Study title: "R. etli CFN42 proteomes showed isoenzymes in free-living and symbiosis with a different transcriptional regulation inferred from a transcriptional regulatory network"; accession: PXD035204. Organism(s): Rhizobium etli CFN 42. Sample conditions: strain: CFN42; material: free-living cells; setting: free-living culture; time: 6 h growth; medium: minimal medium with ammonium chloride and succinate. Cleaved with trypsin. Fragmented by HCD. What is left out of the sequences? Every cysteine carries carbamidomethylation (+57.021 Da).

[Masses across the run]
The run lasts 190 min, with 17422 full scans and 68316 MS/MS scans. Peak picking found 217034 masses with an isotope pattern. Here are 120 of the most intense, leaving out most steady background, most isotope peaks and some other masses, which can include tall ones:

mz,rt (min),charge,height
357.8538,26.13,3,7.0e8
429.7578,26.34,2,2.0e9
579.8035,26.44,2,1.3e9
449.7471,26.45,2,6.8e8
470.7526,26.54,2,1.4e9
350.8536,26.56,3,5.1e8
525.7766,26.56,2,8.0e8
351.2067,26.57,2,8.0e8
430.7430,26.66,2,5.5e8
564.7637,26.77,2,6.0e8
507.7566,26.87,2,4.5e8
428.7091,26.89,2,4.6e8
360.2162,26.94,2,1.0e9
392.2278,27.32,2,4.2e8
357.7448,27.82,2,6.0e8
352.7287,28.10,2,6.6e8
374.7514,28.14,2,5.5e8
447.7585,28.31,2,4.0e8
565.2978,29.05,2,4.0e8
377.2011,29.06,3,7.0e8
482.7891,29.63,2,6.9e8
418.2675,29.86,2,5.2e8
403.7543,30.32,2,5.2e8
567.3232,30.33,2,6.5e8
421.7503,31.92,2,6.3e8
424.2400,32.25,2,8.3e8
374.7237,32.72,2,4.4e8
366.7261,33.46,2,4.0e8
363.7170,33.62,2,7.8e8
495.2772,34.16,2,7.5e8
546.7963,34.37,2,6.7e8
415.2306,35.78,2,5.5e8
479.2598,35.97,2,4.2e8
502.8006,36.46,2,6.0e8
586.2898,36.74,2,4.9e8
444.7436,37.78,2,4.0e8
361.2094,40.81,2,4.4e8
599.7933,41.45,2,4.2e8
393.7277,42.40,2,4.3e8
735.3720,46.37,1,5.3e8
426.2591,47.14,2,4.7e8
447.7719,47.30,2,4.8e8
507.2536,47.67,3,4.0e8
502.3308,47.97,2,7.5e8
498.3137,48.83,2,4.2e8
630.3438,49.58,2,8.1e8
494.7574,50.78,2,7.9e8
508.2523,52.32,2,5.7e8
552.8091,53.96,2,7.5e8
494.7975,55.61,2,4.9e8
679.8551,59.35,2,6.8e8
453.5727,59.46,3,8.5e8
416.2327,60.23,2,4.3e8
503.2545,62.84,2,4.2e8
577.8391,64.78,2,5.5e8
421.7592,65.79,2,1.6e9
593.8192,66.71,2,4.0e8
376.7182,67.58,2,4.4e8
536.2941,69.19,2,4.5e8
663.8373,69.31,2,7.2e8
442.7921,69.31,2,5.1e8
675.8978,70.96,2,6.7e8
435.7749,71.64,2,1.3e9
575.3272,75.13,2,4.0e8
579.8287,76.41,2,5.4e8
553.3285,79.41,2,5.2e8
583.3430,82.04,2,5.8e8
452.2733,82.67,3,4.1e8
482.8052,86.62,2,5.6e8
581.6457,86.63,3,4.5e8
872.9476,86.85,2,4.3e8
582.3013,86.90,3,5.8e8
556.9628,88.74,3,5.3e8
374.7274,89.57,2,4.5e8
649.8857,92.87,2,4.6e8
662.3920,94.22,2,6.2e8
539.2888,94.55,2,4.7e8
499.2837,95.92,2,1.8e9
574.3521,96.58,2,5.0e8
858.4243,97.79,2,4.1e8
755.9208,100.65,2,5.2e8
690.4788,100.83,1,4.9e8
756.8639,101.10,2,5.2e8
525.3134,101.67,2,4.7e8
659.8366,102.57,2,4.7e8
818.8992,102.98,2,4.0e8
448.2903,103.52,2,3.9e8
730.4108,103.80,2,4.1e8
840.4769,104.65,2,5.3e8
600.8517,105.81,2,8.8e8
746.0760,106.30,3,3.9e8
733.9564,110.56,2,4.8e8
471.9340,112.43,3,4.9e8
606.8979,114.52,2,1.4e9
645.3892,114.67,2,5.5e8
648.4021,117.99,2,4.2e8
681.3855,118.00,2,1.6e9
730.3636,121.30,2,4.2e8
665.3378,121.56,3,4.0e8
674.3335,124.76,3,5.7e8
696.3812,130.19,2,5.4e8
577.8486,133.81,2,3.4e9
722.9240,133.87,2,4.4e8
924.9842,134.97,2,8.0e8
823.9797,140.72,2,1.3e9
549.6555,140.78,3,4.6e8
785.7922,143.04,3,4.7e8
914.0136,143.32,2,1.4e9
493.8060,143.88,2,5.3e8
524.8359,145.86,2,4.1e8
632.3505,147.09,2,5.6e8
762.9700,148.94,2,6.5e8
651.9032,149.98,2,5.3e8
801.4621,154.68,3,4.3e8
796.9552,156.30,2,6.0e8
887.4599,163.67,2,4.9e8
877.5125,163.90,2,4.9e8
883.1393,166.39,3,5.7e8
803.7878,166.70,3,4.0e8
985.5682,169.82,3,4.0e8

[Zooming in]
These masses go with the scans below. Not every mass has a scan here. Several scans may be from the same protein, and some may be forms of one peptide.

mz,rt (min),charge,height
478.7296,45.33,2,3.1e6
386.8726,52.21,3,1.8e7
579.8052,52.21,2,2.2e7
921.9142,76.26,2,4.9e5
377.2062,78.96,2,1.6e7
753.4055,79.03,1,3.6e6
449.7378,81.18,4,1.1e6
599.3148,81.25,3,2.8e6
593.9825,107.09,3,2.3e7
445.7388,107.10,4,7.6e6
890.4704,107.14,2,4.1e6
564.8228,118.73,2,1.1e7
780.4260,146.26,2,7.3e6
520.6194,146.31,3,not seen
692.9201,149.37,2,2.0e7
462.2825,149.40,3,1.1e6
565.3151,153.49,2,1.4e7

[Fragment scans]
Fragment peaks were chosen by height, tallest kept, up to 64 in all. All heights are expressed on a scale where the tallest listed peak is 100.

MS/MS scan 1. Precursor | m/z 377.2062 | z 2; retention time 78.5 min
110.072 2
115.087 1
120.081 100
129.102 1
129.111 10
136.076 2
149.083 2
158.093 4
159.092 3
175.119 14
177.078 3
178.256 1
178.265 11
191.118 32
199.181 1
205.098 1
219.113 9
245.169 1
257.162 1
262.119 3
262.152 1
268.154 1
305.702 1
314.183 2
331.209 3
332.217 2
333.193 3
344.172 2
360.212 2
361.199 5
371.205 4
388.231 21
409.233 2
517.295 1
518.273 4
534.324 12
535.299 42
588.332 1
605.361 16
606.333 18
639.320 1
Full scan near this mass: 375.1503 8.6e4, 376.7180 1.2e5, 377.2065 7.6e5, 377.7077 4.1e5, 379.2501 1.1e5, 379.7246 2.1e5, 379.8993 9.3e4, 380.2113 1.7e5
Potential peptides:
1. FAFGGVR (prob. 99%)
Assignments:
y1	175.119
y3	331.209
y4	388.231
y5	535.299
y5^2	268.154
y6	606.333
b2	219.113
y1-NH3	158.093
y2-NH3	257.162
y3-NH3	314.183
y4-NH3	371.205
y5-NH3	518.273
a2	191.118
internal-FG	205.098
internal-FGG	262.119
F immonium	120.081

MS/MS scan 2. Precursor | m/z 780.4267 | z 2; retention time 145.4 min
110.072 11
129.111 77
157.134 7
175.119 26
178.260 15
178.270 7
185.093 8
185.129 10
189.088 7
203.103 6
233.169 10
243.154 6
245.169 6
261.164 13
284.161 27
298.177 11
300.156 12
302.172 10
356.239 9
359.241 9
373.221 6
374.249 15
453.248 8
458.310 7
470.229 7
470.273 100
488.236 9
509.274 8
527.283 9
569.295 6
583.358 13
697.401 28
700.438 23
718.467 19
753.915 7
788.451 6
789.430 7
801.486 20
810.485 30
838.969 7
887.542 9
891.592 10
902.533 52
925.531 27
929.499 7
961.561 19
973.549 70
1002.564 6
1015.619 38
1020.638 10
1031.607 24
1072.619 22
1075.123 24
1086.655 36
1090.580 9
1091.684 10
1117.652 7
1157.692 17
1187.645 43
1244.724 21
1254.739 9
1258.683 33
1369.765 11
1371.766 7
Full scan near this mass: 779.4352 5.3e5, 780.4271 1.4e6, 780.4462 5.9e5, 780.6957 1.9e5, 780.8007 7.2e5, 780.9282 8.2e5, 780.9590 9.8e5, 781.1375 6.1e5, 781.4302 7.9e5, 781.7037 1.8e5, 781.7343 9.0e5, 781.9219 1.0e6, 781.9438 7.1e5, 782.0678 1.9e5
Potential peptides:
1. STLADVYLNLPPTR (prob. 99%)
Assignments:
y1	175.119
y3	373.221
y4	470.273
y5	583.358
y6	697.401
y7	810.485
y8	973.549
y9	1072.619
y11	1258.683
y12	1371.766
b2	189.088
b3	302.172
b5	488.236
b10	1090.580
b11	1187.645
y4-NH3	453.248
b3-H2O	284.161
b5-H2O	470.229
b6-H2O	569.295
internal-LA-CO	157.134
internal-LA	185.129
internal-LAD	300.156

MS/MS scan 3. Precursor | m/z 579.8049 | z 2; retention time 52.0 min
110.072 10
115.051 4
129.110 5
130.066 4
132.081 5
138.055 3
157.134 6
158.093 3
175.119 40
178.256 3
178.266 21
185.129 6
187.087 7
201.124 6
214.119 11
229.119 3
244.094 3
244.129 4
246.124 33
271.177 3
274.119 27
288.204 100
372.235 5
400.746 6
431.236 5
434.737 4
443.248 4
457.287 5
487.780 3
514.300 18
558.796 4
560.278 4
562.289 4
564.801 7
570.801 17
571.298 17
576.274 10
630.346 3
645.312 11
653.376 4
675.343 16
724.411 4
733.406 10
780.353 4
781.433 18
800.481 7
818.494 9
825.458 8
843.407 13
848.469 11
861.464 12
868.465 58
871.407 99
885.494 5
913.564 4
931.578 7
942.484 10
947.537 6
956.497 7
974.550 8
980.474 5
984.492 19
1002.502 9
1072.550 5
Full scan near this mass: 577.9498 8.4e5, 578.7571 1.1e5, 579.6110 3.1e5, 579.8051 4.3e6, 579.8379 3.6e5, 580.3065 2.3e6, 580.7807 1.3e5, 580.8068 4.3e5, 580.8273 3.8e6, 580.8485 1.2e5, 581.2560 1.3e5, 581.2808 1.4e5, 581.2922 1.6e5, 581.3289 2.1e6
Potential peptides:
1. SWSGARPELR (prob. 90%)
Assignments:
y1	175.119
y2	288.204
y4	514.300
y8	885.494
y8^2	443.248
b2	274.119
b6	645.312
b8	871.407
b9	984.492
y1-NH3	158.093
y2-NH3	271.177
y5-NH3	653.376
y6-NH3	724.411
y7-NH3	781.433
y8-NH3	868.465
y8-NH3^2	434.737
a2	246.124
a9	956.497
parent-H2O^2	570.801
parent-NH3^2	571.298

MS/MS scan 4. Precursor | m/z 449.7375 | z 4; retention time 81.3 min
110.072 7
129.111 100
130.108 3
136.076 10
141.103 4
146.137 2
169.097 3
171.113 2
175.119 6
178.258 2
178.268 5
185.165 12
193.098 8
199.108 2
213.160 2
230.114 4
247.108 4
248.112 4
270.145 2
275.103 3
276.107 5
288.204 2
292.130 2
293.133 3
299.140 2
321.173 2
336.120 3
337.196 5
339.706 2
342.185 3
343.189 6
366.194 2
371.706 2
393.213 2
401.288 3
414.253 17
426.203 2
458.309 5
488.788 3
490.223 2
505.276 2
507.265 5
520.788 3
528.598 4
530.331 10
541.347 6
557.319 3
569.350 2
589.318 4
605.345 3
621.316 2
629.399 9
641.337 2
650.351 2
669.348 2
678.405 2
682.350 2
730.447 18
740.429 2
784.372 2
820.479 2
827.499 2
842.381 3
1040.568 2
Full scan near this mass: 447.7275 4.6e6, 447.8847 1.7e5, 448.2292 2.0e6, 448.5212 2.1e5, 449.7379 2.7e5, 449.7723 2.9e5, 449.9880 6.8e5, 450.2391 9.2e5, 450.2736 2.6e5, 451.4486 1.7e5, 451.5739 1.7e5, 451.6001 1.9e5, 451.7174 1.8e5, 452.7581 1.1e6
Potential peptides:
1. VIGYDAHGVAAHM(+15.99)GLLR (prob. 99%)
Assignments:
y1	175.119
y2	288.204
y3	401.288
y4	458.309
y5	605.345
y6^2	371.706
y10	1040.568
y10^2	520.788
y11^2	589.318
y11^3	393.213
y13^2	682.350
y15^3	528.598
b2	213.160
y5-CH4SO	541.347
y6-CH4SO	678.405
y6-CH4SO^2	339.706
y8-CH4SO	820.479
y10-CH4SO^2	488.788
y11-CH4SO^2	557.319
y13-CH4SO^2	650.351
a2	185.165
H immonium	110.072
Y immonium	136.076
Further peaks fit a co-eluting peptide: APTVEILR, 2+, precursor 449.77. Ions: b2 169.097, b3 270.145, y4 530.331, y5 629.399, y6 730.447, y7 827.499

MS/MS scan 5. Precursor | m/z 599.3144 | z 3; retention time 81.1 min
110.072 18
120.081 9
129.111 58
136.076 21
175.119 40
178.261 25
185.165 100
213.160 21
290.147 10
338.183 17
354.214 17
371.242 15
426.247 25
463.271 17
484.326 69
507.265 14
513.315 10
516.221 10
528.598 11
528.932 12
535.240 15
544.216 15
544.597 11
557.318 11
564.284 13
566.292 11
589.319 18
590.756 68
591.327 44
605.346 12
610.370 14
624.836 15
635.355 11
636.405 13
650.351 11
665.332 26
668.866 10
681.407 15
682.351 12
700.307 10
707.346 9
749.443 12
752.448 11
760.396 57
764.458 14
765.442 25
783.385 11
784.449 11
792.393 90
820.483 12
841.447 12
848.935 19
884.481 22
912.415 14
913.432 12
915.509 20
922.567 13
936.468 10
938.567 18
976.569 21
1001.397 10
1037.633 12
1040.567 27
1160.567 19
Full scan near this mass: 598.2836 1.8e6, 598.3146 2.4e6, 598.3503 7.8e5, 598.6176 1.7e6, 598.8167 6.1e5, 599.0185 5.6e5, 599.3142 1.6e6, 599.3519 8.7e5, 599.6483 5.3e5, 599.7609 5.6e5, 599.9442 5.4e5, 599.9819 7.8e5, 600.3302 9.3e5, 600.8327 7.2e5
The same neutral mass as scan 4, at another charge and at about the same time. The peaks in common include scan 4's b2, y1, y5, y10, y11^2, y13^2 and y15^3.
Potential peptides:
1. VIGYDAHGVAAHM(+15.99)GLLR (prob. 99%)
Assignments:
y1	175.119
y5	605.346
y8	884.481
y10	1040.567
y11^2	589.319
y12^2	624.836
y13^2	682.351
y15^2	792.393
y15^3	528.598
y16^2	848.935
y16^3	566.292
b2	213.160
y7-CH4SO	749.443
y8-CH4SO	820.483
y10-CH4SO	976.569
y11-CH4SO^2	557.318
y13-CH4SO^2	650.351
y15-CH4SO^2	760.396
y15-H2O^2	783.385
a2	185.165
H immonium	110.072
Y immonium	136.076
y15^3 13C	528.932

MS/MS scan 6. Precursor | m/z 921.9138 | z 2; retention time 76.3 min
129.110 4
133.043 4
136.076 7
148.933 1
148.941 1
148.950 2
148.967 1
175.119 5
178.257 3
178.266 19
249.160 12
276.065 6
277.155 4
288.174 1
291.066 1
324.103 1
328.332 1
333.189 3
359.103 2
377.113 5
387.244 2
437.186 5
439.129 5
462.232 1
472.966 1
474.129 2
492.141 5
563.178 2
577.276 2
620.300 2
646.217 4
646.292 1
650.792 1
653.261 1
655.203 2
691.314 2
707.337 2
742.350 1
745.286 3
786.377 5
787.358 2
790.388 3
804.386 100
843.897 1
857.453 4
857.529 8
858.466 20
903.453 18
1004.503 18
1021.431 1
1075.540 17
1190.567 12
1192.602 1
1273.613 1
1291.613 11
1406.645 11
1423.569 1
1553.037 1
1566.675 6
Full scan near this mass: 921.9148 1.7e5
Potential peptides:
1. LYCDTDATVPSGTETGR (prob. 99%)
Assignments:
y1	175.119
y3	333.189
y4	462.232
y6	620.300
y7	707.337
y8	804.386
y9	903.453
y10	1004.503
y11	1075.540
y12	1190.567
y13	1291.613
y14	1406.645
y15	1566.675
b2	277.155
b3	437.186
b5	653.261
y8-H2O	786.377
y8-NH3	787.358
y13-H2O	1273.613
b9-H2O	1021.431
a2	249.160
internal-CD	276.065
internal-YC	324.103
internal-CDT-H2O	359.103
internal-CDT	377.113
internal-YCD	439.129
internal-CDTD	492.141
C(cam) immonium	133.043
Y immonium	136.076

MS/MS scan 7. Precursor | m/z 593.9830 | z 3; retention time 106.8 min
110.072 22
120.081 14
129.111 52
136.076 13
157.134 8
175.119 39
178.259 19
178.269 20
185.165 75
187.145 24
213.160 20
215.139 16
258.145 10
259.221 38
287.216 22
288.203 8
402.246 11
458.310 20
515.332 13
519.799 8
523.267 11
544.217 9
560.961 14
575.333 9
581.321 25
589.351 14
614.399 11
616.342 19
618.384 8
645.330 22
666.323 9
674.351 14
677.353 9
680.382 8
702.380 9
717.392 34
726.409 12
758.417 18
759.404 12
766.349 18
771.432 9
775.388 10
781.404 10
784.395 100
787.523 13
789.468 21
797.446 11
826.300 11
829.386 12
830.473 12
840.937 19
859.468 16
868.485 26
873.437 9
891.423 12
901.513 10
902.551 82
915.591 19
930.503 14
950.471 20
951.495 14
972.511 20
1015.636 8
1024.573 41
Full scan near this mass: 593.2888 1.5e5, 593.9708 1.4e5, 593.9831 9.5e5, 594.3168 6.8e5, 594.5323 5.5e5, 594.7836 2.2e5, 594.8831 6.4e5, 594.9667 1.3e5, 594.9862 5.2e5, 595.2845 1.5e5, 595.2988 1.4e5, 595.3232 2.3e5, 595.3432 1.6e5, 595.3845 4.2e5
Relative to scan 4, the neutral mass is about 15.99 Da lighter. Recurring here: that scan's b2, y1, y2 and y4. Moved by the same mass, divided by the ion's charge: scan 4's y5 to 589.351, y10 to 1024.573, y11^2 to 581.321, y13^2 to 674.351, y15^3 to 523.267.
Potential peptides:
1. VIGYDAHGVAAHMGLLR (prob. 99%)
Assignments:
y1	175.119
y2	288.203
y4	458.310
y5	589.351
y6	726.409
y7	797.446
y8	868.485
y10	1024.573
y11^2	581.321
y13^2	674.351
y15^2	784.395
y15^3	523.267
y16^2	840.937
y16^3	560.961
b2	213.160
y15-H2O^2	775.388
a2	185.165
H immonium	110.072
Y immonium	136.076

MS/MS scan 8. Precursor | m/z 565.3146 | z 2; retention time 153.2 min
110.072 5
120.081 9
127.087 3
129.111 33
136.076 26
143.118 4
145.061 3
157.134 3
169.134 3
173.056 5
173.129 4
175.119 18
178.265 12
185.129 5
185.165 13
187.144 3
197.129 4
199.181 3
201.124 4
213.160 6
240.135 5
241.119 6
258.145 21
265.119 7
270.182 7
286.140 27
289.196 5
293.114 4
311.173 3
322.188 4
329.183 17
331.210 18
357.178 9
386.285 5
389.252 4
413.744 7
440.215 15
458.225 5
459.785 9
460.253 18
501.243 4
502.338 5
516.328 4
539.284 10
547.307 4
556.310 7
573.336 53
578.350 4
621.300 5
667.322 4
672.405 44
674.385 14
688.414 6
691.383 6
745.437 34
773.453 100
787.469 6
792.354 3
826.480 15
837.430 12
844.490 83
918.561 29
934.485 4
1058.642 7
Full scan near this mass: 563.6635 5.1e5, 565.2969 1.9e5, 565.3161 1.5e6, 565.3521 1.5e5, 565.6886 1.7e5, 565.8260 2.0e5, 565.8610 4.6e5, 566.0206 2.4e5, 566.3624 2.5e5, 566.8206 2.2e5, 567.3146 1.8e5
Potential peptides:
1. N(+0.98)GLATVLEGVR (prob. 99%)
Assignments:
y1	175.119
y3	331.210
y4	460.253
y5	573.336
y6	672.405
y7	773.453
y8	844.490
b2	173.056
b3	286.140
b4	357.178
b5	458.225
y8-H2O	826.480
y8-H2O^2	413.744
b5-H2O	440.215
b6-H2O	539.284
a2	145.061
a3	258.145
a4	329.183
parent-H2O^2	556.310
internal-LA-CO	157.134
internal-TV-CO	173.129
internal-LA	185.129
internal-VL-CO	185.165
internal-TV	201.124
internal-VL	213.160

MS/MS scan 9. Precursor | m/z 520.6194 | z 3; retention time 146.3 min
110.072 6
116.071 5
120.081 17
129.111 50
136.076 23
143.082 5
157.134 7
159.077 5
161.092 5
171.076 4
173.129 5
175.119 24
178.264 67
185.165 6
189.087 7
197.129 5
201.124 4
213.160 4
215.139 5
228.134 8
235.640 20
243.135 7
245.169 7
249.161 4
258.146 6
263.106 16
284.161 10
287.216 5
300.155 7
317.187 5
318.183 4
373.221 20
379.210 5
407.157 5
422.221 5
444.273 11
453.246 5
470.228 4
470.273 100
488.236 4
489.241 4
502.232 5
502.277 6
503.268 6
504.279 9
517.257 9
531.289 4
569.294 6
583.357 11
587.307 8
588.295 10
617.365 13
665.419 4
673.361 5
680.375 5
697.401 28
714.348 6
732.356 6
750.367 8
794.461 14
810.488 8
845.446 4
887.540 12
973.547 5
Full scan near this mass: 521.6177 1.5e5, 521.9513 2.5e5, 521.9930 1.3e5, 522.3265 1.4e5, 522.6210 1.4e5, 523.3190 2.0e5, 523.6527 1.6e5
Same neutral mass as scan 2, in a different charge state. The peaks in common include that scan's b5, y1, y3, y4, y5, y6, y7 and y8.
Potential peptides:
1. STLADVYLNLPPTR (prob. 99%)
Assignments:
y1	175.119
y3	373.221
y4	470.273
y4^2	235.640
y5	583.357
y6	697.401
y7	810.488
y8	973.547
b2	189.087
b5	488.236
b6	587.307
b7	750.367
y4-NH3	453.246
y6-NH3	680.375
b2-H2O	171.076
b3-H2O	284.161
b5-H2O	470.228
b6-H2O	569.294
b7-H2O	732.356
b8-H2O	845.446
a2	161.092
internal-TL-H2O	197.129
internal-TL	215.139
internal-LN	228.134
internal-LAD	300.155
internal-YLNL	504.279
Y immonium	136.076

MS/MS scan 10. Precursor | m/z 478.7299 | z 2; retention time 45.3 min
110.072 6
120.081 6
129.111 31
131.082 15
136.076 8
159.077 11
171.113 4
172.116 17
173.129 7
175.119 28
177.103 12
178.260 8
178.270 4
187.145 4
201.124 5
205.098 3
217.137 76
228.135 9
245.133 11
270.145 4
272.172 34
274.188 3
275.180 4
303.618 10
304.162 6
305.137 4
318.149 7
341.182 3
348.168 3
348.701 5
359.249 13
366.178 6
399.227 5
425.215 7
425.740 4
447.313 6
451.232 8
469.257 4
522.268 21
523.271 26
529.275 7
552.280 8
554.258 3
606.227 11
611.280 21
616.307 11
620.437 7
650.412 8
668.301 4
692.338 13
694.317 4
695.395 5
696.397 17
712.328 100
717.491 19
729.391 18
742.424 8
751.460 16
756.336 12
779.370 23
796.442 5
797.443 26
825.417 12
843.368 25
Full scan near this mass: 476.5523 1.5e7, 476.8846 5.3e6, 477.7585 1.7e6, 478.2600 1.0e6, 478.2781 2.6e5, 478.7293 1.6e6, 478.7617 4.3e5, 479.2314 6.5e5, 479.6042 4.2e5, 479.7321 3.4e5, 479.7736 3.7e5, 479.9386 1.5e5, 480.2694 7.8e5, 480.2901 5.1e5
Potential peptides:
1. ISGM(+15.99)FTER (prob. 90%)
Assignments:
y1	175.119
y2	304.162
y4	552.280
y6	756.336
y7	843.368
b2	201.124
y6-CH4SO	692.338
y7-CH4SO	779.370
b4-CH4SO	341.182
a2	173.129
F immonium	120.081

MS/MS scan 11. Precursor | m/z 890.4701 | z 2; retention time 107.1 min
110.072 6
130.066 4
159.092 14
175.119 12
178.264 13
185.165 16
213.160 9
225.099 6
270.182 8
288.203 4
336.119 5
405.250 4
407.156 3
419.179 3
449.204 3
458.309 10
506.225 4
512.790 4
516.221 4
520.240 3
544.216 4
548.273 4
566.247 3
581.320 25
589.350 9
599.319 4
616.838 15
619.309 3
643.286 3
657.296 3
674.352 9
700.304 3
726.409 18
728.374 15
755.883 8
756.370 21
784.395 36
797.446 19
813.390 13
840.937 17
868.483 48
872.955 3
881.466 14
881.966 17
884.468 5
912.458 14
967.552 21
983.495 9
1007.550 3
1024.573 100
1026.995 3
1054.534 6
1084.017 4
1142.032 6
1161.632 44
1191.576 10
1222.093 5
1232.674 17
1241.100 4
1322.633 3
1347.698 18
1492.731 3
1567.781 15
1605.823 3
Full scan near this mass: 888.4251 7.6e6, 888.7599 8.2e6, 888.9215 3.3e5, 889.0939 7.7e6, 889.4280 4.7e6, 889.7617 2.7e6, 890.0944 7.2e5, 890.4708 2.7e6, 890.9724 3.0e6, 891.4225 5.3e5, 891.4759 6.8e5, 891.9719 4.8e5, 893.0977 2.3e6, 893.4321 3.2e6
The same neutral mass as scan 7, in a different charge state and at about the same time. Shared peaks include scan 7's y6, y7, y8, y10, y11^2, y13^2, y15^2 and y16^2.
Potential peptides:
1. VIGYDAHGVAAHMGLLR (prob. 99%)
Assignments:
y1	175.119
y2	288.203
y4	458.309
y5	589.350
y6	726.409
y7	797.446
y8	868.483
y9	967.552
y10	1024.573
y10^2	512.790
y11	1161.632
y11^2	581.320
y12	1232.674
y12^2	616.838
y13	1347.698
y13^2	674.352
y14^2	755.883
y15	1567.781
y15^2	784.395
y16^2	840.937
b2	213.160
b3	270.182
b5	548.273
b6	619.309
b7	756.370
b8	813.390
b9	912.458
b10	983.495
b11	1054.534
b13	1322.633
b15	1492.731
b16	1605.823
y10-NH3	1007.550
a2	185.165
a7	728.374
a9	884.468
parent-H2O^2	881.466
parent-NH3^2	881.966
internal-GYD	336.119
internal-GYDA	407.156
internal-IGYD	449.204
H immonium	110.072

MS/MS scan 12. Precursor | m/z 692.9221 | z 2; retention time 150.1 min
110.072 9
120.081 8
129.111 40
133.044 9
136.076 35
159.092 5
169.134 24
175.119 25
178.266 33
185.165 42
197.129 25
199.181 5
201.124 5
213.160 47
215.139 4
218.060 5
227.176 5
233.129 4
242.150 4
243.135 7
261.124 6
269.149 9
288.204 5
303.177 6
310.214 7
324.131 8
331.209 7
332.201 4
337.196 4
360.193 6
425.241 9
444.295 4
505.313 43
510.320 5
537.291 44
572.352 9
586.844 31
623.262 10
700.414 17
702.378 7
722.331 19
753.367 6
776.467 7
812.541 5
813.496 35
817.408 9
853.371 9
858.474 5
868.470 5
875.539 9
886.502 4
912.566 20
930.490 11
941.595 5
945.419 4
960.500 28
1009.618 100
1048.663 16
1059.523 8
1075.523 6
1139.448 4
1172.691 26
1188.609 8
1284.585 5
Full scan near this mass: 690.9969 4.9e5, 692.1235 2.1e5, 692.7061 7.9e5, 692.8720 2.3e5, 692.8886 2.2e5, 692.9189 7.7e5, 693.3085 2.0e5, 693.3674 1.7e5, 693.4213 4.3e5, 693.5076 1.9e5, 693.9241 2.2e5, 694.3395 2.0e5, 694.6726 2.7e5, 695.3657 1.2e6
Potential peptides:
1. IVYPVLQQLGVR (prob. 99%)
Assignments:
y1	175.119
y3	331.209
y4	444.295
y6	700.414
y8	912.566
y9	1009.618
y9^2	505.313
y10	1172.691
y10^2	586.844
b2	213.160
b5	572.352
b7	813.496
a2	185.165
internal-PV-CO	169.134
internal-PV	197.129
internal-YP-CO	233.129
internal-LQ	242.150
internal-YP	261.124
internal-PVL	310.214
internal-VYP	360.193
Y immonium	136.076

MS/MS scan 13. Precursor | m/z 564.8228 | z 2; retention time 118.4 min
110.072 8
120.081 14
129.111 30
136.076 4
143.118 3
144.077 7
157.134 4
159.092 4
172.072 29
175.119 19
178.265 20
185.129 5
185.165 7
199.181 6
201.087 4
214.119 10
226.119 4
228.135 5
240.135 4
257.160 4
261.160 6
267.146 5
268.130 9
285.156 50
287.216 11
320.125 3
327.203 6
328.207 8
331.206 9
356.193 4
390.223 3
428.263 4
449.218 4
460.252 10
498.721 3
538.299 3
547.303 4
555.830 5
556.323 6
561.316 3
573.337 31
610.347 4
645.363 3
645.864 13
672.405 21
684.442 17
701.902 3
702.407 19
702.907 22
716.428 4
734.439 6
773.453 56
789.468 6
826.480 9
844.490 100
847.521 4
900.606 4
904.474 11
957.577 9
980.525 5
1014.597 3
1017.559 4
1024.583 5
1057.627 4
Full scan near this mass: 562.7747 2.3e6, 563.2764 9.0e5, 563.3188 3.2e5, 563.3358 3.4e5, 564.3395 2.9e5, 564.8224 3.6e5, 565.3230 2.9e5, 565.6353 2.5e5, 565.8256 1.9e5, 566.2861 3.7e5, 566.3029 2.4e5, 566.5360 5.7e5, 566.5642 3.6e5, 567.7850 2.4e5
Against scan 8, this peptide measures about 0.98 Da lighter. Shared peaks include that scan's y1, y3, y4, y5, y6, y7 and y8. Moved by the same mass: that scan's b2 to 172.072, b3 to 285.156, b4 to 356.193.
Potential peptides:
1. NGLATVLEGVR (prob. 99%)
Assignments:
y1	175.119
y3	331.206
y4	460.252
y5	573.337
y6	672.405
y7	773.453
y8	844.490
y9	957.577
y10	1014.597
b2	172.072
b3	285.156
b4	356.193
y8-H2O	826.480
b3-H2O	267.146
b3-NH3	268.130
b6-H2O	538.299
a2	144.077
a3	257.160
internal-LA-CO	157.134
internal-LA	185.129

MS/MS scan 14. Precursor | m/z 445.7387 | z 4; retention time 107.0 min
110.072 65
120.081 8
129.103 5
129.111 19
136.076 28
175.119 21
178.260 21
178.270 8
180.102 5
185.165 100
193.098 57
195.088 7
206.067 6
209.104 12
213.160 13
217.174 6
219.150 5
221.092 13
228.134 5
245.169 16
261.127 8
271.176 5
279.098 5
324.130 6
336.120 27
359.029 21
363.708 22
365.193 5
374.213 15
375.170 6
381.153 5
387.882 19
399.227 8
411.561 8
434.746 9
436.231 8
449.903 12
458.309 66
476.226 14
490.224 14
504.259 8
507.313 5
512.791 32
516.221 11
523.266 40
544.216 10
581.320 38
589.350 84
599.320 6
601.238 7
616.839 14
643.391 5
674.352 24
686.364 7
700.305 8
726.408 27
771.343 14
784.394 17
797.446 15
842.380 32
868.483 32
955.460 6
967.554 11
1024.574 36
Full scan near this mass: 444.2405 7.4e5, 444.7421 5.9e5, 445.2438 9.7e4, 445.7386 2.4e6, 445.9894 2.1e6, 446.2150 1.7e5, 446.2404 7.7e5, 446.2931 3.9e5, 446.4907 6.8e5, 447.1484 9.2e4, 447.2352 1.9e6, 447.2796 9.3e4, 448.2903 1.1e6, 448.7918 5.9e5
Same neutral mass as scan 11, in a different charge state and at about the same time. The peaks in common include that scan's y8, y9, y10, y10^2, y11^2, y12^2, y13^2 and y15^2.
Potential peptides:
1. VIGYDAHGVAAHMGLLR (prob. 99%)
Assignments:
y1	175.119
y4	458.309
y5	589.350
y6	726.408
y6^2	363.708
y7	797.446
y7^2	399.227
y8	868.483
y8^2	434.746
y9	967.554
y10	1024.574
y10^2	512.791
y11^2	581.320
y11^3	387.882
y12^2	616.839
y12^3	411.561
y13^2	674.352
y13^3	449.903
y14^3	504.259
y15^2	784.394
y15^3	523.266
b2	213.160
y2-NH3	271.176
a2	185.165
internal-GY-CO	193.098
internal-HG	195.088
internal-AH	209.104
internal-GY	221.092
internal-GVA	228.134
internal-YD	279.098
internal-DAH	324.130
internal-GYD	336.120
internal-AHGV	365.193
internal-DAHG	381.153
H immonium	110.072
Y immonium	136.076

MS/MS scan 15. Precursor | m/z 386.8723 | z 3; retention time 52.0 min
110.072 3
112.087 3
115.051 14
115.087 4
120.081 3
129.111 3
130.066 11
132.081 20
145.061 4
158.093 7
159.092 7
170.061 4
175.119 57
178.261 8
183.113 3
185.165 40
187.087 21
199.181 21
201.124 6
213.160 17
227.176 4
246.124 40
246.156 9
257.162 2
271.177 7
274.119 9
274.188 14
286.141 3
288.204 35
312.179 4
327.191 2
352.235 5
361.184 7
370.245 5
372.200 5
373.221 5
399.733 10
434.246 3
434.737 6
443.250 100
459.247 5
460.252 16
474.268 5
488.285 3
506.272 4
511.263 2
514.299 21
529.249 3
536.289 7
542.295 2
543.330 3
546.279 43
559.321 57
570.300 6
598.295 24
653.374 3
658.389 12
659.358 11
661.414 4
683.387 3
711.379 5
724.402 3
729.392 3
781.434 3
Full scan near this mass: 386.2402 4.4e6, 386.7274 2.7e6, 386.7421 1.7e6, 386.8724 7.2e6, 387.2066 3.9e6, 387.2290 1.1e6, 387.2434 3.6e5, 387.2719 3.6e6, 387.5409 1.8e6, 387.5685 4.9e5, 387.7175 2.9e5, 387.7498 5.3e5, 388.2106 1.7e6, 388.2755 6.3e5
The same neutral mass as scan 3, in a different charge state and at about the same time. The peaks in common include that scan's b2, y1, y2, y4 and y8^2.
Potential peptides:
1. SWSGARPELR (prob. 99%)
Assignments:
y1	175.119
y2	288.204
y4	514.299
y7^2	399.733
y8^2	443.250
y9^2	536.289
b2	274.119
y1-NH3	158.093
y2-NH3	271.177
y5-NH3	653.374
y5-NH3^2	327.191
y7-NH3	781.434
y8-H2O^2	434.246
y8-NH3^2	434.737
a2	246.124
internal-SG	145.061
internal-SGAR	372.200
R-NH3 immonium	112.087
W immonium	159.092

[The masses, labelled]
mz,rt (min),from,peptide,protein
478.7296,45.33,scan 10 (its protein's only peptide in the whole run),ISGM(+15.99)FTER,Inosine-5`-monophosphate dehydrogenase protein (Q2K851) (rests on one peptide)
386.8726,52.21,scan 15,SWSGARPELR,nodA
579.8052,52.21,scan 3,SWSGARPELR,nodA
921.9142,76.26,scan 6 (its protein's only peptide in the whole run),LYCDTDATVPSGTETGR,Mandelate racemase/muconate lactonizing enzyme protein (Q2K096) (rests on one peptide)
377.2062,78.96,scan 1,FAFGGVR,nodA
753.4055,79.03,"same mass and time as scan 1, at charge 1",FAFGGVR,nodA
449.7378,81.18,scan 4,VIGYDAHGVAAHM(+15.99)GLLR,nodA
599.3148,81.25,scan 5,VIGYDAHGVAAHM(+15.99)GLLR,nodA
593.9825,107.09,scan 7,VIGYDAHGVAAHMGLLR,nodA
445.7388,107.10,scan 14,VIGYDAHGVAAHMGLLR,nodA
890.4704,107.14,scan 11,VIGYDAHGVAAHMGLLR,nodA
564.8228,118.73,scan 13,NGLATVLEGVR,nodA
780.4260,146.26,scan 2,STLADVYLNLPPTR,nodA
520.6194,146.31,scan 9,STLADVYLNLPPTR,nodA
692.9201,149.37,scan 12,IVYPVLQQLGVR,nodA
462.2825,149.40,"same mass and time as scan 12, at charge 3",IVYPVLQQLGVR,nodA
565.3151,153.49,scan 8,N(+0.98)GLATVLEGVR,nodA

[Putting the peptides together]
- Scans 1, 2, 3, 4, 5, 7, 8, 9, 11, 12, 13, 14 and 15: 6 peptides of Nodulation protein A (nodA, P24154). These scans cover residues 47-73, 107-125, 138-148 and 151-164 of its 195 residues.